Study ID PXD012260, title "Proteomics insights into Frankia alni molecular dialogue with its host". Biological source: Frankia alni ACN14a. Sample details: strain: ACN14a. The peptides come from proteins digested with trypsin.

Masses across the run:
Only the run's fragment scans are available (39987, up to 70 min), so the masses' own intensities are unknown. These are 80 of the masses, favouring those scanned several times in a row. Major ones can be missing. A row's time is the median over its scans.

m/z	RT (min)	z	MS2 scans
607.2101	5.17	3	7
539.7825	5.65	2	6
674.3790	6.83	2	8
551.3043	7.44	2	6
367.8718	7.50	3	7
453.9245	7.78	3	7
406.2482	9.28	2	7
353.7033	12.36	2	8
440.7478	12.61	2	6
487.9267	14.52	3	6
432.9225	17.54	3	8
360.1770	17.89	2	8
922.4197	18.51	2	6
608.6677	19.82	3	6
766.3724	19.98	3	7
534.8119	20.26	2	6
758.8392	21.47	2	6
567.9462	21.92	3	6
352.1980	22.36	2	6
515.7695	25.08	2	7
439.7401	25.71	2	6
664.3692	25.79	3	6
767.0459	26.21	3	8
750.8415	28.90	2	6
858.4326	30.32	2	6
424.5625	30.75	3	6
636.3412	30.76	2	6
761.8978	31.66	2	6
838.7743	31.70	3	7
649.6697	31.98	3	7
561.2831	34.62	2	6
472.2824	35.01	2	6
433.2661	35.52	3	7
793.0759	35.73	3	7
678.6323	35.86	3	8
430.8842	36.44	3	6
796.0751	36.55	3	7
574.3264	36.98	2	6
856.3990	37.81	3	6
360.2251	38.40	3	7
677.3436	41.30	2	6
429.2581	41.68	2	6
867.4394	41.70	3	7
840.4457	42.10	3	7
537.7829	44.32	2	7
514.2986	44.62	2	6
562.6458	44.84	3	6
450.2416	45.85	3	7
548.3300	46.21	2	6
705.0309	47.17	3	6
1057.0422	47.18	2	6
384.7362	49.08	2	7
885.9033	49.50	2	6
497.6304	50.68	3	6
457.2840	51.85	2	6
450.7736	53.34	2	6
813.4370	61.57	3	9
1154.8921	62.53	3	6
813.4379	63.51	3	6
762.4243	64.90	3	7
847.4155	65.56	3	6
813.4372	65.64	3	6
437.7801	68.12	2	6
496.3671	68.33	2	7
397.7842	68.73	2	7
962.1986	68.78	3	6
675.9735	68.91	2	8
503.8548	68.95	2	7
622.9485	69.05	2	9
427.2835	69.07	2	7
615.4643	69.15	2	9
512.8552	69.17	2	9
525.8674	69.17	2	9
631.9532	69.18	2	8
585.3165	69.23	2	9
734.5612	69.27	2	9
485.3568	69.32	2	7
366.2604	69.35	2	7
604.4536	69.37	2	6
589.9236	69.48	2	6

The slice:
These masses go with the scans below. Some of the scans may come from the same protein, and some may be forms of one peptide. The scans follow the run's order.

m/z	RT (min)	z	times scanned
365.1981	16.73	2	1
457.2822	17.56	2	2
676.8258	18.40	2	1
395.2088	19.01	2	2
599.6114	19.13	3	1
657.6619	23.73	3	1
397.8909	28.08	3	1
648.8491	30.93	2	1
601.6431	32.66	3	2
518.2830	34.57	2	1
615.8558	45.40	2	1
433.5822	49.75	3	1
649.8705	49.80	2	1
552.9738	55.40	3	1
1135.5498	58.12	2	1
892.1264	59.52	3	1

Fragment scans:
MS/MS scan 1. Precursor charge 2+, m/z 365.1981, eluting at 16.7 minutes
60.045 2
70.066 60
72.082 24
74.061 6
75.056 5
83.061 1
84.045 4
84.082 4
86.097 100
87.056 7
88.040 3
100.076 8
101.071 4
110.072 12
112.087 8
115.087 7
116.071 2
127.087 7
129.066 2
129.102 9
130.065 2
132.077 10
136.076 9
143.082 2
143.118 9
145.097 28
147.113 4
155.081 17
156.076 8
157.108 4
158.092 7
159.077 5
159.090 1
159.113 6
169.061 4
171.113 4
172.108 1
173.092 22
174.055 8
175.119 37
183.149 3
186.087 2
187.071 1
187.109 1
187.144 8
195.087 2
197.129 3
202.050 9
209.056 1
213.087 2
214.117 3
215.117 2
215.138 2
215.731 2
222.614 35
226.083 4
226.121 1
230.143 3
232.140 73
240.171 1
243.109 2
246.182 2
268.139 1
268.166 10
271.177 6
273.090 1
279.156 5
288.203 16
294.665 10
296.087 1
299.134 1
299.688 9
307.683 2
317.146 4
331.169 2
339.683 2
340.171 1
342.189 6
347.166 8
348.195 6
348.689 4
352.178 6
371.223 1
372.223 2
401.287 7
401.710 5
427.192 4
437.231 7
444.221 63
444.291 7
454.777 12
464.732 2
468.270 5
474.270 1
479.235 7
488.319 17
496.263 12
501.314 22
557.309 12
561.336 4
Hits: {"ATLPDGR": 0.95}
From: GTPase HflX (hflX, Q0RDY0)
Annotation: 70.066 [Imm-P]; 74.061 [Imm-T]; 86.097 [Imm-L/I]; 88.040 [Imm-D]; 112.087 [Imm-R-NH3]; 145.097 [a2]; 155.081 [b2-H2O]; 157.108 [y1-H2O]; 158.092 [y1-NH3]; 173.092 [b2]; 175.119 [y1]; 187.144 [TL-CO internal]; 197.129 [TL-H2O internal]; 213.087 [PD internal]; 215.117 [y2-NH3]; 215.138 [TL internal]; 222.614 [y4^2]; 232.140 [y2]; 268.166 [b3-H2O]; 279.156 [y5^2]; 347.166 [y3]; 427.192 [y4-NH3]; 444.221 [y4]; 557.309 [y5]

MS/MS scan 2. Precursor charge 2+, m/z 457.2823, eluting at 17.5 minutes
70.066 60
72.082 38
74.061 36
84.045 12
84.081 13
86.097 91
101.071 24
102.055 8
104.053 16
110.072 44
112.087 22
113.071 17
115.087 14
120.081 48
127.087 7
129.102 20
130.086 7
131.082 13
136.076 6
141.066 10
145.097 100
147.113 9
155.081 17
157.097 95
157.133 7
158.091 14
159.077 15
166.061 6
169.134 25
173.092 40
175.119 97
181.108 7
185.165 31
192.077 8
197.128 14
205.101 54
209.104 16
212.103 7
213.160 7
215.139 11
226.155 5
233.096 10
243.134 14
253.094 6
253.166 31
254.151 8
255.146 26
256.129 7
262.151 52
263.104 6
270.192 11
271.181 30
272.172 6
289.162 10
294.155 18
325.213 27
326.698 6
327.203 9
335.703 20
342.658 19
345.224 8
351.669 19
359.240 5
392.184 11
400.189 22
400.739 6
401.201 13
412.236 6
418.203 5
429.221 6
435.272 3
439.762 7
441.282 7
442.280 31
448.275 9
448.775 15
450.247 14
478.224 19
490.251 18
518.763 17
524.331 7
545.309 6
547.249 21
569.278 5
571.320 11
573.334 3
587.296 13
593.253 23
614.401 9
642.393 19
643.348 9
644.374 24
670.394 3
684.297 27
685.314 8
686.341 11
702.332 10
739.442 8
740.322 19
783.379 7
Hits: {"LRATSLPR": 0.99}
From: Macro domain-containing protein (FRAAL0952, Q0RS47)
Annotation: 70.066 [Imm-P]; 74.061 [Imm-T]; 86.097 [Imm-L/I]; 112.087 [Imm-R-NH3]; 158.091 [y1-NH3]; 175.119 [y1]; 253.166 [b2-NH3]; 255.146 [y2-NH3]; 270.192 [b2]; 272.172 [y2]; 400.739 [y7^2]; 442.280 [b4]; 448.275 [p-H2O^2]; 573.334 [y5]; 614.401 [a6]; 642.393 [b6]; 644.374 [y6]; 739.442 [b7]

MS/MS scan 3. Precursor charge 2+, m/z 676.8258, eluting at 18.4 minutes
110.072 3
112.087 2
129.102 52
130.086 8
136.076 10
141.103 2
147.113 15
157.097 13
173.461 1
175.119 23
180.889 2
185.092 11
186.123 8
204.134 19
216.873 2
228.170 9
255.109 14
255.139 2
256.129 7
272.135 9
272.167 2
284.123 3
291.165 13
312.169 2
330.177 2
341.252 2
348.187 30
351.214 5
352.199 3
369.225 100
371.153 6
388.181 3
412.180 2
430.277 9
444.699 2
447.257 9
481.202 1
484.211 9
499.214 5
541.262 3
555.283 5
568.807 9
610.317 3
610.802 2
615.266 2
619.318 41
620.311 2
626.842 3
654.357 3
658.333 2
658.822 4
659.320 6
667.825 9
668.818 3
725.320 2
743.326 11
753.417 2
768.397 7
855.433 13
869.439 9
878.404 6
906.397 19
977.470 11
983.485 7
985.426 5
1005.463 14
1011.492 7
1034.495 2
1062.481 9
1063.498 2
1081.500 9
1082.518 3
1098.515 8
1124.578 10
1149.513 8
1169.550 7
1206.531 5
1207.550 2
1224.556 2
Hits: {"DRPDASTYVGSGK": 0.99}
From: GTPase HflX (hflX, Q0RDY0)
Annotation: 112.087 [Imm-R-NH3]; 129.102 [y1-H2O]; 130.086 [y1-NH3]; 136.076 [Imm-Y]; 147.113 [y1]; 157.097 [VG internal]; 186.123 [y2-H2O]; 204.134 [y2]; 255.109 [b2-NH3]; 272.135 [b2]; 284.123 [PDA internal]; 291.165 [y3]; 330.177 [y4-H2O]; 348.187 [y4]; 371.153 [PDAS internal]; 444.699 [b8-H2O^2]; 447.257 [y5]; 484.211 [b4]; 541.262 [y11^2]; 610.317 [y6]; 610.802 [y12-NH3^2]; 619.318 [y12^2]; 667.825 [p-H2O^2]; 725.320 [b7-H2O]; 743.326 [b7]; 869.439 [y9]; 878.404 [a8]; 906.397 [b8]; 977.470 [a9]; 1005.463 [b9]; 1034.495 [a10]; 1062.481 [b10]; 1063.498 [y11-H2O]; 1081.500 [y11]; 1149.513 [b11]; 1206.531 [b12]
Likely also present: VKIEETEKTFK, 2+, precursor 676.38. Ions: 228.170 [b2]; 341.252 [b3]; 753.417 [y6]; 1011.492 [y8]; 1124.578 [y9]

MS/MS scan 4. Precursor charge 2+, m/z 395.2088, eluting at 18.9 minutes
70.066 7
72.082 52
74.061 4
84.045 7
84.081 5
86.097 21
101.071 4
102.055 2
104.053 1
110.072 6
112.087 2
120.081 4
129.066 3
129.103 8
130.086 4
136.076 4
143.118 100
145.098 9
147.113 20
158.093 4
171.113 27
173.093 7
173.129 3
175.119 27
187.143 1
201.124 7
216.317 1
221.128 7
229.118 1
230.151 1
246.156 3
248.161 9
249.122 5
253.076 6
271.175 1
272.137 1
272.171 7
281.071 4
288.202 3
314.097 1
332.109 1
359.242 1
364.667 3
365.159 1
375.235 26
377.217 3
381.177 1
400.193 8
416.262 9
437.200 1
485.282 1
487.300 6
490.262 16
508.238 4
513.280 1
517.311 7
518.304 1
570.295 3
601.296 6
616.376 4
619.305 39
Hits: {"AVEDSLR": 0.98}
From: Aldoketoreductase (FRAAL5526, Q0REF1)
Annotation: 72.082 [Imm-V]; 84.045 [Imm-E-H2O]; 86.097 [Imm-L/I]; 102.055 [Imm-E]; 112.087 [Imm-R-NH3]; 143.118 [a2]; 158.093 [y1-NH3]; 171.113 [b2]; 173.129 [SL-CO internal]; 175.119 [y1]; 201.124 [SL internal]; 229.118 [VE internal]; 271.175 [y2-NH3]; 288.202 [y2]; 314.097 [EDS-H2O internal]; 332.109 [EDS internal]; 375.235 [y3]; 490.262 [y4]; 601.296 [y5-H2O]; 619.305 [y5]

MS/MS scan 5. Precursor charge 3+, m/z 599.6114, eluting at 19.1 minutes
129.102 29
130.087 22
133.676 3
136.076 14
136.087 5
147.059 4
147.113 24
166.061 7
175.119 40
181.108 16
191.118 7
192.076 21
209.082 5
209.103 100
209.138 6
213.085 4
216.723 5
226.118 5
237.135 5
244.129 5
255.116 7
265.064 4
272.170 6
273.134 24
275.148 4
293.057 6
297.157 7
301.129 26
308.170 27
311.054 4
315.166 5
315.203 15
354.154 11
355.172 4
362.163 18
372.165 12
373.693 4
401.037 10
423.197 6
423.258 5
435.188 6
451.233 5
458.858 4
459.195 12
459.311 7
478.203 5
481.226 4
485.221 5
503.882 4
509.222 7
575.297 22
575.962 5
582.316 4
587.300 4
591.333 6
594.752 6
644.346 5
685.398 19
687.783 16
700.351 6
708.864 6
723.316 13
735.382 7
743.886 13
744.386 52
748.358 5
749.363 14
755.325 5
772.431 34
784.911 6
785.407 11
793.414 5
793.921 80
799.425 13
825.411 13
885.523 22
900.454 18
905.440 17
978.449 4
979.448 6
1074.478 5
Hits: not identified

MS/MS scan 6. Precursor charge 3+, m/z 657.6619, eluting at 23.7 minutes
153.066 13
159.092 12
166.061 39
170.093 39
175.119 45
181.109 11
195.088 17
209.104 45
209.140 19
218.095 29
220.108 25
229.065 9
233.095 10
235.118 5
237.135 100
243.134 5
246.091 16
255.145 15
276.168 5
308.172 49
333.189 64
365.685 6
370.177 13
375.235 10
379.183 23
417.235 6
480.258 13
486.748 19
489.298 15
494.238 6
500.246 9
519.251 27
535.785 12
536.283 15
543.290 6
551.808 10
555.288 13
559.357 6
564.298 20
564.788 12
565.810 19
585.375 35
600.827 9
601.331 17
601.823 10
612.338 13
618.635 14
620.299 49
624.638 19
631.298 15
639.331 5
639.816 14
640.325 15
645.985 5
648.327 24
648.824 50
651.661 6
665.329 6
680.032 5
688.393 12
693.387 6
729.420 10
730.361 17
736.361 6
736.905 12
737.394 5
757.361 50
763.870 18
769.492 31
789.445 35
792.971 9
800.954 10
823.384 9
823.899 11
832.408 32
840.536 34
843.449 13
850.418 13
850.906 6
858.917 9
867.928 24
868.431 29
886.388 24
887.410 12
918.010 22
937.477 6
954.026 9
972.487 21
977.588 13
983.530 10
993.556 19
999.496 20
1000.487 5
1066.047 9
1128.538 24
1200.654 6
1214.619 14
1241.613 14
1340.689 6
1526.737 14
Hits: {"VHAHGEVLELEHTADGTR": 0.99}
From: GTPase HflX (hflX, Q0RDY0)
Annotation: 175.119 [y1]; 181.109 [HA-CO internal]; 195.088 [HG internal]; 209.104 [HA internal]; 209.140 [a2]; 237.135 [b2]; 243.134 [LE internal]; 276.168 [y2]; 308.172 [b3]; 333.189 [y3]; 365.685 [b7^2]; 370.177 [y7-H2O^2]; 379.183 [y7^2]; 486.748 [b9^2]; 500.246 [y9^2]; 519.251 [y5]; 543.290 [b10^2]; 620.299 [y6]; 624.638 [y17^3]; 631.298 [b6]; 651.661 [p-H2O^3]; 730.361 [b7]; 757.361 [y7]; 763.870 [y14^2]; 823.899 [y15-NH3^2]; 832.408 [y15^2]; 843.449 [b8]; 858.917 [y16-H2O^2]; 867.928 [y16^2]; 868.431 [y16^2 13C]; 972.487 [b9]; 999.496 [y9]; 1128.538 [y10]; 1214.619 [b11]; 1241.613 [y11]; 1340.689 [y12]; 1526.737 [y14]
Likely also present: WGSGHTEAIVTR, 2+, precursor 657.33. Ions: 375.235 [y3]; 559.357 [y5]; 789.445 [y7]; 983.530 [y9]

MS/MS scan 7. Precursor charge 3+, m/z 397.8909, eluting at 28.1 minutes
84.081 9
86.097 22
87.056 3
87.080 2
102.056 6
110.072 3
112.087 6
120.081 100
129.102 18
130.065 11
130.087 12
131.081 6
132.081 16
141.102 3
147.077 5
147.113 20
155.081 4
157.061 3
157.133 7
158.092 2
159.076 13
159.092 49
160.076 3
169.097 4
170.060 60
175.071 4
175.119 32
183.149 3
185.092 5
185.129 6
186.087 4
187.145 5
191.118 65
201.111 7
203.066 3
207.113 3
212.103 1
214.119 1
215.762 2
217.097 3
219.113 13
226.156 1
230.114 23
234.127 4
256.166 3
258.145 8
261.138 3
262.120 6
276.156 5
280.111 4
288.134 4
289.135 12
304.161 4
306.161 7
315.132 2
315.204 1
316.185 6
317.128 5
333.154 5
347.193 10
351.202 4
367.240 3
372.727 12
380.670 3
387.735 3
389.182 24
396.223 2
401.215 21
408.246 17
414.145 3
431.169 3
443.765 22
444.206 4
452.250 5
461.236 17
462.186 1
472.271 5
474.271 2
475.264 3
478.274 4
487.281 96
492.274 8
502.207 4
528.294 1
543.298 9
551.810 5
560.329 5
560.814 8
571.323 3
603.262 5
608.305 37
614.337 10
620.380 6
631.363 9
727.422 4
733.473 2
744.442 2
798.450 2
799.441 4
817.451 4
Hits: {"AFSAALAAASRR": 0.99}
From: Macro domain-containing protein (FRAAL0952, Q0RS47)
Annotation: 86.097 [Imm-L/I]; 112.087 [Imm-R-NH3]; 120.081 [Imm-F]; 131.081 [SA-CO internal]; 157.133 [AL-CO internal]; 158.092 [y1-NH3]; 159.076 [SA internal]; 175.119 [y1]; 185.129 [AL internal]; 191.118 [a2]; 212.103 [SAA-H2O internal]; 214.119 [AAA internal]; 219.113 [b2]; 230.114 [SAA internal]; 256.166 [AAL internal]; 288.134 [b3-H2O]; 316.185 [y6^2]; 372.727 [y7^2]; 408.246 [y8^2]; 443.765 [y9^2]; 478.274 [y10-H2O^2]; 487.281 [y10^2]; 543.298 [b6-H2O]; 551.810 [y11-H2O^2]; 560.329 [y5]; 560.814 [y11^2]; 631.363 [y6]; 727.422 [y7-NH3]; 744.442 [y7]

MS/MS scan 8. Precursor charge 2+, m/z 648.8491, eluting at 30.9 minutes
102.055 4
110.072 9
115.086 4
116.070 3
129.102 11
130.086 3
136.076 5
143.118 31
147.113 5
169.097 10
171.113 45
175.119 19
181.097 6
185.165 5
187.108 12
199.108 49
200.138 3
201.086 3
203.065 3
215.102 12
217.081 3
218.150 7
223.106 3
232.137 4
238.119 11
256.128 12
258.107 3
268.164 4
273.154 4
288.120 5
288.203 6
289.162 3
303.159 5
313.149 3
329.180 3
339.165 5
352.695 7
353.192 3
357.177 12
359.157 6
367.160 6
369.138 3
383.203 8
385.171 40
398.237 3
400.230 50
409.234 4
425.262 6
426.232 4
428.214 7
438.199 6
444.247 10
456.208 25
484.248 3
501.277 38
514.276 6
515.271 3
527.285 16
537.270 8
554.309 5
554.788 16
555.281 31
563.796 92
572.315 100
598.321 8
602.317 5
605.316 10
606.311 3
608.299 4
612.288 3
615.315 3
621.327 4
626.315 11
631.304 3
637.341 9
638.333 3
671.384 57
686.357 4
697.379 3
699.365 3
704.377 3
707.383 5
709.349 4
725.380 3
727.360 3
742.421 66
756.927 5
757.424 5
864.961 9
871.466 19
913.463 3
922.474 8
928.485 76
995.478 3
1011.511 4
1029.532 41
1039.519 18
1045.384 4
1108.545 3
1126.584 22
Hits: {"GLPTGEAVATPAGR": 0.99}
From: Macro domain-containing protein (FRAAL0952, Q0RS47)
Annotation: 102.055 [Imm-E]; 143.118 [a2]; 169.097 [PA internal]; 171.113 [b2]; 175.119 [y1]; 181.097 [PT-H2O internal]; 199.108 [PT internal]; 201.086 [EA internal]; 238.119 [PTG-H2O internal]; 256.128 [PTG internal]; 258.107 [GEA internal]; 268.164 [b3]; 288.120 [TGE internal]; 357.177 [GEAV internal]; 359.157 [TGEA internal]; 383.203 [y4-NH3]; 385.171 [PTGE internal]; 398.237 [a5]; 400.230 [y4]; 426.232 [b5]; 456.208 [PTGEA internal]; 484.248 [y5-NH3]; 501.277 [y5]; 515.271 [y11^2]; 527.285 [a6]; 537.270 [b6-H2O]; 554.309 [y6-H2O]; 554.788 [y12-H2O^2]; 555.281 [b6]; 563.796 [y12^2]; 572.315 [y6]; 598.321 [a7]; 608.299 [b7-H2O]; 626.315 [b7]; 671.384 [y7]; 725.380 [b8]; 742.421 [y8]; 871.466 [y9]; 928.485 [y10]; 1029.532 [y11]; 1126.584 [y12]

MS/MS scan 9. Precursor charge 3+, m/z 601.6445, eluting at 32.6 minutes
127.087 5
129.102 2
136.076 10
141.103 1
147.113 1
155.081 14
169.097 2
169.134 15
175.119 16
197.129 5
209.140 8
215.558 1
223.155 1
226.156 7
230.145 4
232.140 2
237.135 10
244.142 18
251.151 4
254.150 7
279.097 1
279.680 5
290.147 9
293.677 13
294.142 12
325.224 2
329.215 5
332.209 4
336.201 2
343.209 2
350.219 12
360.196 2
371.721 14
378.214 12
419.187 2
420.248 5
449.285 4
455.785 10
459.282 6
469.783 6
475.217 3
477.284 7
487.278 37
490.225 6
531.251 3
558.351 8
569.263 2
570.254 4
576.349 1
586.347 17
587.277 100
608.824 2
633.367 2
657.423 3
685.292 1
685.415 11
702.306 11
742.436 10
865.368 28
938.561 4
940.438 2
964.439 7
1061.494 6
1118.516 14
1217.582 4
Hits: {"HVIHVVGPVYDPAEDR": 0.99}
From: Macro domain-containing protein (FRAAL0952, Q0RS47)
Annotation: 127.087 [GP-CO internal]; 136.076 [Imm-Y]; 141.103 [PA-CO internal]; 155.081 [GP internal]; 169.097 [PA internal]; 169.134 [PV-CO internal]; 175.119 [y1]; 197.129 [PV internal]; 209.140 [a2]; 223.155 [IH-CO internal]; 237.135 [b2]; 244.142 [b4^2]; 251.151 [IH internal]; 254.150 [VGP internal]; 279.097 [YD internal]; 290.147 [y2]; 293.677 [b5^2]; 294.142 [y5^2]; 332.209 [b3-H2O]; 336.201 [HVV internal]; 343.209 [b6^2]; 350.219 [b3]; 371.721 [b7^2]; 419.187 [y3]; 420.248 [b8^2]; 449.285 [VIHV internal]; 459.282 [a4]; 469.783 [b9^2]; 475.217 [PVYD internal]; 487.278 [b4]; 490.225 [y4]; 531.251 [y9^2]; 558.351 [a5]; 569.263 [y5-H2O]; 570.254 [y5-NH3]; 586.347 [b5]; 587.277 [y5]; 608.824 [b11^2]; 657.423 [a6]; 685.415 [b6]; 702.306 [y6]; 742.436 [b7]; 865.368 [y7]; 938.561 [b9]; 964.439 [y8]; 1061.494 [y9]; 1118.516 [y10]; 1217.582 [y11]

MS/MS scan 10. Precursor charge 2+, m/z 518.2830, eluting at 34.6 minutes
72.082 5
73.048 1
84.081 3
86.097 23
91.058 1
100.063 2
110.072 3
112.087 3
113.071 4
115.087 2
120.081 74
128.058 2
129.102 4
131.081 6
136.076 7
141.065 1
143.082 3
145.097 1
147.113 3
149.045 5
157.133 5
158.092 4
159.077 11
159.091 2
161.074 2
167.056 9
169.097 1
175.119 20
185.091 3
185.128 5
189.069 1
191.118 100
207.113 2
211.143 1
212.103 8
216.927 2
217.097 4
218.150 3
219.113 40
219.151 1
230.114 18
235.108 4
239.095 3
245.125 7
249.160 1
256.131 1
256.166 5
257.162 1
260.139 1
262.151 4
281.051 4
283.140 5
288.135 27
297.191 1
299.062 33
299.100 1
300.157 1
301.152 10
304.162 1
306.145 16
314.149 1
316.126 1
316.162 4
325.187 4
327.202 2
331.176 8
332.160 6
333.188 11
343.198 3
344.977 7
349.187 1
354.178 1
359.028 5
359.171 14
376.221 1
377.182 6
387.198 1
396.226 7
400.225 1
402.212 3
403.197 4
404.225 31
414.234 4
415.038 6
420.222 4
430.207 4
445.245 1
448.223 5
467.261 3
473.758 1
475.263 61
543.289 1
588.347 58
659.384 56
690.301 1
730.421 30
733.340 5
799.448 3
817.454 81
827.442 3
Against scan 7, this peptide measures about 156.10 Da lighter. Shared peaks include scan 7's b2 and y1. Moved by the same mass: that scan's y5 to 404.225 (y4 here), y6 to 475.263 (y5 here), y7 to 588.347 (y6 here).
Hits: {"AFSAALAAASR": 0.99}
From: Macro domain-containing protein (FRAAL0952, Q0RS47)
Annotation: 86.097 [Imm-L/I]; 112.087 [Imm-R-NH3]; 115.087 [AA-CO internal]; 120.081 [Imm-F]; 131.081 [SA-CO internal]; 141.065 [SA-H2O internal]; 143.082 [AA internal]; 157.133 [AL-CO internal]; 158.092 [y1-NH3]; 159.077 [SA internal]; 175.119 [y1]; 185.128 [AL internal]; 191.118 [a2]; 207.113 [FS-CO internal]; 212.103 [SAA-H2O internal]; 217.097 [FS-H2O internal]; 219.113 [b2]; 230.114 [SAA internal]; 235.108 [FS internal]; 245.125 [y2-NH3]; 256.166 [AAL internal]; 262.151 [y2]; 288.135 [b3-H2O]; 301.152 [AAAS internal]; 306.145 [b3]; 316.162 [y3-NH3]; 327.202 [AALA internal]; 333.188 [y3]; 343.198 [SAAL internal]; 349.187 [a4]; 359.171 [b4-H2O]; 377.182 [b4]; 387.198 [y4-NH3]; 400.225 [y9-H2O^2]; 404.225 [y4]; 420.222 [a5]; 430.207 [b5-H2O]; 448.223 [b5]; 473.758 [y10-H2O^2]; 475.263 [y5]; 543.289 [b6-H2O]; 588.347 [y6]; 659.384 [y7]; 730.421 [y8]; 799.448 [y9-H2O]; 817.454 [y9]

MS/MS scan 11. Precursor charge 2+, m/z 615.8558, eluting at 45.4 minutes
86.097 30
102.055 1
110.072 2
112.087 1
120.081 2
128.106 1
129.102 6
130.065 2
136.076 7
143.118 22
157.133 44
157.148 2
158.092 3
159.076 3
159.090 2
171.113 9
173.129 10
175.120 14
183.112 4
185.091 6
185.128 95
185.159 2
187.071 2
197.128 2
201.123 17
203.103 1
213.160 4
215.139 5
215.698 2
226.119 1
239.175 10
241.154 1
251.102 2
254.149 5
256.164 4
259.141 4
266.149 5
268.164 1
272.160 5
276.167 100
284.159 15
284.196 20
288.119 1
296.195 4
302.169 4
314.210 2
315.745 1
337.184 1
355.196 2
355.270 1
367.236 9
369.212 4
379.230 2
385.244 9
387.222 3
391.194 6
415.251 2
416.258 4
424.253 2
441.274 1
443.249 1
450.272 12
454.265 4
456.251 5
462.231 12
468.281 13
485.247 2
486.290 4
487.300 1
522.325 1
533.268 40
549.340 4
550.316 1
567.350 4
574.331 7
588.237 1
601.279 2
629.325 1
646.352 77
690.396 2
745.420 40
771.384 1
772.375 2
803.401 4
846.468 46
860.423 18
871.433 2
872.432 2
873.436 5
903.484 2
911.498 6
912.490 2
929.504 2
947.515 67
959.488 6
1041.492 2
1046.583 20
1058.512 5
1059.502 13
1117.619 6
Hits: {"LAVTTVLAADTR": 0.99}
From: Macro domain-containing protein (FRAAL0952, Q0RS47)
Annotation: 86.097 [Imm-L/I]; 112.087 [Imm-R-NH3]; 143.118 [AV-CO internal]; 157.133 [a2]; 158.092 [y1-NH3]; 159.076 [AD-CO internal]; 171.113 [AV internal]; 173.129 [VT-CO internal]; 175.120 [y1]; 183.112 [VT-H2O internal]; 185.091 [TT-H2O internal]; 185.128 [b2]; 187.071 [AD internal]; 201.123 [VT internal]; 203.103 [TT internal]; 213.160 [VL internal]; 254.149 [AVT-H2O internal]; 259.141 [y2-NH3]; 272.160 [AVT internal]; 276.167 [y2]; 284.159 [VTT-H2O internal]; 284.196 [b3]; 288.119 [ADT internal]; 296.195 [TVL-H2O internal]; 302.169 [VTT internal]; 314.210 [TVL internal]; 367.236 [b4-H2O]; 385.244 [b4]; 391.194 [y3]; 462.231 [y4]; 468.281 [b5-H2O]; 486.290 [b5]; 533.268 [y5]; 567.350 [b6-H2O]; 629.325 [y6-NH3]; 646.352 [y6]; 745.420 [y7]; 846.468 [y8]; 929.504 [y9-H2O]; 947.515 [y9]; 1046.583 [y10]; 1117.619 [y11]
Likely also present: AIAAGDGFSVVGGGDSAAAVR, 3+, precursor 616.65. Ions: 256.164 [b3]; 416.258 [y4]; 487.300 [y5]; 574.331 [y6]; 803.401 [y9]; 860.423 [y10]; 959.488 [y11]

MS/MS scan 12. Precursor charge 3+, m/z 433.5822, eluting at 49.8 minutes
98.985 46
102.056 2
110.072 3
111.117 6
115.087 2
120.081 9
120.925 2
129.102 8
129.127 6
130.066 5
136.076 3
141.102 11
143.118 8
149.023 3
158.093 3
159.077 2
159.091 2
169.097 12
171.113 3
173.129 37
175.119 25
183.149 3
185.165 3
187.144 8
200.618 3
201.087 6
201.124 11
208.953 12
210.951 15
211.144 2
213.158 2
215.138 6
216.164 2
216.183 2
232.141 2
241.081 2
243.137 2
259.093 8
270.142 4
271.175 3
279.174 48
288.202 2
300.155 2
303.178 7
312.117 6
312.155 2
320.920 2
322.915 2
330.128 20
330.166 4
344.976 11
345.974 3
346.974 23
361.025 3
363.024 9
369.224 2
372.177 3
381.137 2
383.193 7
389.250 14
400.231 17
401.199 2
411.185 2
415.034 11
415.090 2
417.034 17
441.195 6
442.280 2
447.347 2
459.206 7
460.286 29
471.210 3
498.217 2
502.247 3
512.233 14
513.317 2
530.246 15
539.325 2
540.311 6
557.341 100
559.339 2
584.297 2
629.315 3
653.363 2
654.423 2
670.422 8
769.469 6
Hits: {"SIEEAVLPATLR": 0.99}
From: Aldoketoreductase (FRAAL5526, Q0REF1)
Annotation: 102.056 [Imm-E]; 141.102 [PA-CO internal]; 143.118 [AV-CO internal]; 158.093 [y1-NH3]; 169.097 [PA internal]; 171.113 [AV internal]; 173.129 [a2]; 175.119 [y1]; 183.149 [LP-CO internal]; 185.165 [VL-CO internal]; 187.144 [TL-CO internal]; 201.087 [EA internal]; 201.124 [b2]; 211.144 [LP internal]; 213.158 [VL internal]; 215.138 [TL internal]; 241.081 [EE-H2O internal]; 259.093 [EE internal]; 271.175 [y2-NH3]; 279.174 [y5^2]; 288.202 [y2]; 300.155 [EAV internal]; 312.117 [EEA-H2O internal]; 312.155 [b3-H2O]; 330.128 [EEA internal]; 330.166 [b3]; 372.177 [IEE internal]; 389.250 [y3]; 441.195 [b4-H2O]; 442.280 [y4-H2O]; 459.206 [b4]; 460.286 [y4]; 502.247 [a5]; 512.233 [b5-H2O]; 530.246 [b5]; 539.325 [y5-H2O]; 540.311 [y5-NH3]; 557.341 [y5]; 629.315 [b6]; 670.422 [y6]

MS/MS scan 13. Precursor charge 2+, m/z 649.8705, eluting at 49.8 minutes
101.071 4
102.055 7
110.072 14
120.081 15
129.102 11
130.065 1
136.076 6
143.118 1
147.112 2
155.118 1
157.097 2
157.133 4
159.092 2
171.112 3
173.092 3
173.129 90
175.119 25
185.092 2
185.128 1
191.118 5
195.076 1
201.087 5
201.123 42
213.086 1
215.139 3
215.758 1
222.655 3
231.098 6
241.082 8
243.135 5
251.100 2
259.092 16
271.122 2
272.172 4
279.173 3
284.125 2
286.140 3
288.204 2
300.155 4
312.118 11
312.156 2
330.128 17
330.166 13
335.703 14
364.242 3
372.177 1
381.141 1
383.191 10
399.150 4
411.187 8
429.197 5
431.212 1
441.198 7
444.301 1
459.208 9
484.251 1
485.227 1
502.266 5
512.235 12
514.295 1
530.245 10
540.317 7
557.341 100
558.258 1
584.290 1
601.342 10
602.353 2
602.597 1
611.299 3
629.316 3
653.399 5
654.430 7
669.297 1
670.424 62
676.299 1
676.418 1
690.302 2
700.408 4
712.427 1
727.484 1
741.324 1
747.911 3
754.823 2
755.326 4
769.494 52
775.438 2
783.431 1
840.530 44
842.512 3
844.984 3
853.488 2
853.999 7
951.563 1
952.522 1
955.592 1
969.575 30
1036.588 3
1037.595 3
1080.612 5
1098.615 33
The same neutral mass as scan 12, at another charge and at about the same time. Shared peaks include scan 12's b3, b4, b5, b6, y1, y2, y5 and y6.
Hits: {"SIEEAVLPATLR": 0.99}
From: Aldoketoreductase (FRAAL5526, Q0REF1)
Annotation: 102.055 [Imm-E]; 143.118 [AV-CO internal]; 171.112 [AV internal]; 173.092 [AT internal]; 173.129 [a2]; 175.119 [y1]; 201.087 [EA internal]; 201.123 [b2]; 215.139 [TL internal]; 231.098 [EE-CO internal]; 241.082 [EE-H2O internal]; 243.135 [IE internal]; 259.092 [EE internal]; 288.204 [y2]; 300.155 [EAV internal]; 312.118 [EEA-H2O internal]; 312.156 [b3-H2O]; 330.128 [EEA internal]; 330.166 [b3]; 372.177 [IEE internal]; 429.197 [EEAV internal]; 431.212 [a4]; 441.198 [b4-H2O]; 459.208 [b4]; 512.235 [b5-H2O]; 530.245 [b5]; 540.317 [y5-NH3]; 557.341 [y5]; 611.299 [b6-H2O]; 629.316 [b6]; 653.399 [y6-NH3]; 670.424 [y6]; 769.494 [y7]; 840.530 [y8]; 951.563 [y9-H2O]; 969.575 [y9]; 1080.612 [y10-H2O]; 1098.615 [y10]

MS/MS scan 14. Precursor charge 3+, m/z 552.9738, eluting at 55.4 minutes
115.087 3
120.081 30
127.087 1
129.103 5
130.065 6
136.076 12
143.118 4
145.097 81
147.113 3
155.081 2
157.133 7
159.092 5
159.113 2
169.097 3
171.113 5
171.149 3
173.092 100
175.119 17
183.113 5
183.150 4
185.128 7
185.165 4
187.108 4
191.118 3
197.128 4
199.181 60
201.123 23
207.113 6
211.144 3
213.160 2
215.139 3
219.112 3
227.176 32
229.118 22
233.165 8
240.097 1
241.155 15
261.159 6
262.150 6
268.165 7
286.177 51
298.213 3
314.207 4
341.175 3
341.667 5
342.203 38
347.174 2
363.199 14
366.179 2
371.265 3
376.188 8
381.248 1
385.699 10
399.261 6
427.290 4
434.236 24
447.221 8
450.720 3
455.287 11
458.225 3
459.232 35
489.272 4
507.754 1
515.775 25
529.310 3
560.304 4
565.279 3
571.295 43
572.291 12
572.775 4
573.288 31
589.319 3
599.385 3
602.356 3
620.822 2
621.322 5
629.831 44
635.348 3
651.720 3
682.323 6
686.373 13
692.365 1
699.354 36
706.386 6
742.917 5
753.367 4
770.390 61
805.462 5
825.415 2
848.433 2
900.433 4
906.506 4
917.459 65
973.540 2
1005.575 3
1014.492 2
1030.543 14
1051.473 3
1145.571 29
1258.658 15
Hits: {"TALILDIFAQHATSR": 0.99}
From: GTPase HflX (hflX, Q0RDY0)
Annotation: 120.081 [Imm-F]; 145.097 [a2]; 155.081 [b2-H2O]; 157.133 [AL-CO internal]; 173.092 [b2]; 175.119 [y1]; 185.128 [AL internal]; 191.118 [FA-CO internal]; 199.181 [LI-CO internal]; 201.123 [LD-CO internal]; 219.112 [FA internal]; 227.176 [LI internal]; 229.118 [LD internal]; 233.165 [IF-CO internal]; 261.159 [IF internal]; 262.150 [y2]; 268.165 [b3-H2O]; 286.177 [b3]; 298.213 [ALI internal]; 341.175 [y6-H2O^2]; 341.667 [y6-NH3^2]; 342.203 [ILD internal]; 347.174 [FAQ internal]; 363.199 [y3]; 371.265 [a4]; 376.188 [DIF internal]; 381.248 [b4-H2O]; 385.699 [y7^2]; 399.261 [b4]; 434.236 [y4]; 447.221 [DIFA internal]; 450.720 [y8-NH3^2]; 455.287 [LILD internal]; 459.232 [y8^2]; 489.272 [LDIF internal]; 515.775 [y9^2]; 571.295 [y5]; 573.288 [y10^2]; 620.822 [y11-H2O^2]; 621.322 [y11-NH3^2]; 629.831 [y11^2]; 682.323 [y6-NH3]; 686.373 [y12^2]; 699.354 [y6]; 742.917 [y13^2]; 753.367 [y7-NH3]; 770.390 [y7]; 900.433 [y8-NH3]; 917.459 [y8]; 1030.543 [y9]; 1145.571 [y10]; 1258.658 [y11]

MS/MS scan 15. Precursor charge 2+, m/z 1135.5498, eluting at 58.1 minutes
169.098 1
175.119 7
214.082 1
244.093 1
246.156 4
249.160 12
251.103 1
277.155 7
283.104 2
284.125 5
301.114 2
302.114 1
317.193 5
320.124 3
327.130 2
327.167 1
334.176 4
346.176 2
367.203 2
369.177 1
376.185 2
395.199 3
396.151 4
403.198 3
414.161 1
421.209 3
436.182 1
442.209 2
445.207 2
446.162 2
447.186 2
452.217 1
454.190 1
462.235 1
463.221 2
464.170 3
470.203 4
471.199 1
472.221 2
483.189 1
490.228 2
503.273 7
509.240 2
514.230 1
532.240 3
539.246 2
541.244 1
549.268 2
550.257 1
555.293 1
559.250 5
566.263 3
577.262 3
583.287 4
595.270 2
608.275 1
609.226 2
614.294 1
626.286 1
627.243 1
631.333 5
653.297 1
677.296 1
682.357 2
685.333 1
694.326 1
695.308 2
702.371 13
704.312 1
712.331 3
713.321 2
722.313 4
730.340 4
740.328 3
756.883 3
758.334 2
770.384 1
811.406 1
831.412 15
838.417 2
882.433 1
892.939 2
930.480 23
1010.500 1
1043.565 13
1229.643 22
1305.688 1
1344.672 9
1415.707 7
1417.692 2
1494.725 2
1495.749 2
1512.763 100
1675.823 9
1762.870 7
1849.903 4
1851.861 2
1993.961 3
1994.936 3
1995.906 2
Hits: {"YLGSSSYPADWIVEAQWAAR": 0.99}
From: Aldoketoreductase (FRAAL5526, Q0REF1)
Annotation: 169.098 [PA internal]; 175.119 [y1]; 246.156 [y2]; 249.160 [a2]; 251.103 [SY internal]; 277.155 [b2]; 284.125 [PAD internal]; 302.114 [DW internal]; 317.193 [y3]; 334.176 [b3]; 403.198 [b4-H2O]; 421.209 [b4]; 447.186 [YPAD internal]; 470.203 [PADW internal]; 490.228 [b5-H2O]; 503.273 [y4]; 577.262 [b6-H2O]; 583.287 [PADWI internal]; 595.270 [b6]; 631.333 [y5]; 682.357 [PADWIV internal]; 702.371 [y6]; 730.340 [a7]; 740.328 [b7-H2O]; 756.883 [y13^2]; 758.334 [b7]; 831.412 [y7]; 838.417 [y14^2]; 930.480 [y8]; 1043.565 [y9]; 1229.643 [y10]; 1344.672 [y11]; 1415.707 [y12]; 1512.763 [y13]; 1675.823 [y14]; 1762.870 [y15]; 1849.903 [y16]

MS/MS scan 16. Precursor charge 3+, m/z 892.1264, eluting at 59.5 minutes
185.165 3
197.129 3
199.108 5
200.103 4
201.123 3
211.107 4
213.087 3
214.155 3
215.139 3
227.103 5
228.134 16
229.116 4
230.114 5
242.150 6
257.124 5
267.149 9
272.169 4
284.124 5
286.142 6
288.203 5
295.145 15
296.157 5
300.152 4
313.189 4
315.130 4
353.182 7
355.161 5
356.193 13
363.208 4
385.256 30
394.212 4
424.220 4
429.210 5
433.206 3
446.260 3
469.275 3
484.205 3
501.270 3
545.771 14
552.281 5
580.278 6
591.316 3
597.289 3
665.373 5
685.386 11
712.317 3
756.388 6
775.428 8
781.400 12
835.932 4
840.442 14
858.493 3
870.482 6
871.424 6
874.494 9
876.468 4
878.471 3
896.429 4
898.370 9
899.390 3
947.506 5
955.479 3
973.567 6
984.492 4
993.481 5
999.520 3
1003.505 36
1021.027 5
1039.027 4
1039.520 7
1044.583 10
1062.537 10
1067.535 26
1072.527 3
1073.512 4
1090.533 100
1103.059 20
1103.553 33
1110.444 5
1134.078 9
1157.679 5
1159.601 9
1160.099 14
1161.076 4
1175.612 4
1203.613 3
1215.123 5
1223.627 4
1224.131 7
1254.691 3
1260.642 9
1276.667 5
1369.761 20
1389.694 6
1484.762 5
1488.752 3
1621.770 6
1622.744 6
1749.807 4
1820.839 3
Hits: {"VQQLAGAPGGDSYAEALRELFDLPR with an M+1 precursor": 0.90}
Annotation: 200.103 [AGA internal]; 211.107 [b2-NH3]; 228.134 [b2]; 242.150 [LAG internal]; 272.169 [y2]; 313.189 [QLA internal]; 356.193 [b3]; 385.256 [y3]; 469.275 [b4]; 840.442 [y14^2]; 1003.505 [y18^2]; 1039.027 [y19^2]; 1039.520 [y19^2 13C]; 1067.535 [y20^2]; 1103.059 [y21^2]; 1103.553 [y21^2 13C]; 1159.601 [y22^2]; 1160.099 [y22^2 13C]; 1215.123 [y23-NH3^2]; 1223.627 [y23^2]; 1224.131 [y23^2 13C]

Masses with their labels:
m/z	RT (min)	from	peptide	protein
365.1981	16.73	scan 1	ATLPDGR	hflX
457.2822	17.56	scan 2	LRATSLPR	Macro domain-containing protein (Q0RS47)
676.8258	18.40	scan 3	DRPDASTYVGSGK	hflX
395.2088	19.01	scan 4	AVEDSLR	Aldoketoreductase (Q0REF1)
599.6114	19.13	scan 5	not assigned	-
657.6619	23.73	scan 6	VHAHGEVLELEHTADGTR	hflX
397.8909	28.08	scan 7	AFSAALAAASRR	Macro domain-containing protein (Q0RS47)
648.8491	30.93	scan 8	GLPTGEAVATPAGR	Macro domain-containing protein (Q0RS47)
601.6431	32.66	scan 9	HVIHVVGPVYDPAEDR	Macro domain-containing protein (Q0RS47)
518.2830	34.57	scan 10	AFSAALAAASR	Macro domain-containing protein (Q0RS47)
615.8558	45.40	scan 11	LAVTTVLAADTR	Macro domain-containing protein (Q0RS47)
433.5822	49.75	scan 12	SIEEAVLPATLR	Aldoketoreductase (Q0REF1)
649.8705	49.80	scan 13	SIEEAVLPATLR	Aldoketoreductase (Q0REF1)
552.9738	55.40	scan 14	TALILDIFAQHATSR	hflX
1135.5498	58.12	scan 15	YLGSSSYPADWIVEAQWAAR	Aldoketoreductase (Q0REF1)
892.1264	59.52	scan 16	VQQLAGAPGGDSYAEALRELFDLPR with an M+1 precursor	-

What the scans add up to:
- Scans 1, 3, 6 and 14: 4 peptides of GTPase HflX (hflX, Q0RDY0). These scans cover residues 119-131, 173-187, 314-320 and 456-473 of its 491 residues.
- Scans 2, 7, 8, 9, 10 and 11: 6 peptides of Macro domain-containing protein (FRAAL0952, Q0RS47). These scans cover residues 51-72, 77-92, 135-146 and 162-173 of its 173 residues.
- Scans 4, 12, 13 and 15: 3 peptides of Aldoketoreductase (FRAAL5526, Q0REF1). These scans cover residues 102-108, 147-166 and 186-197 of its 348 residues.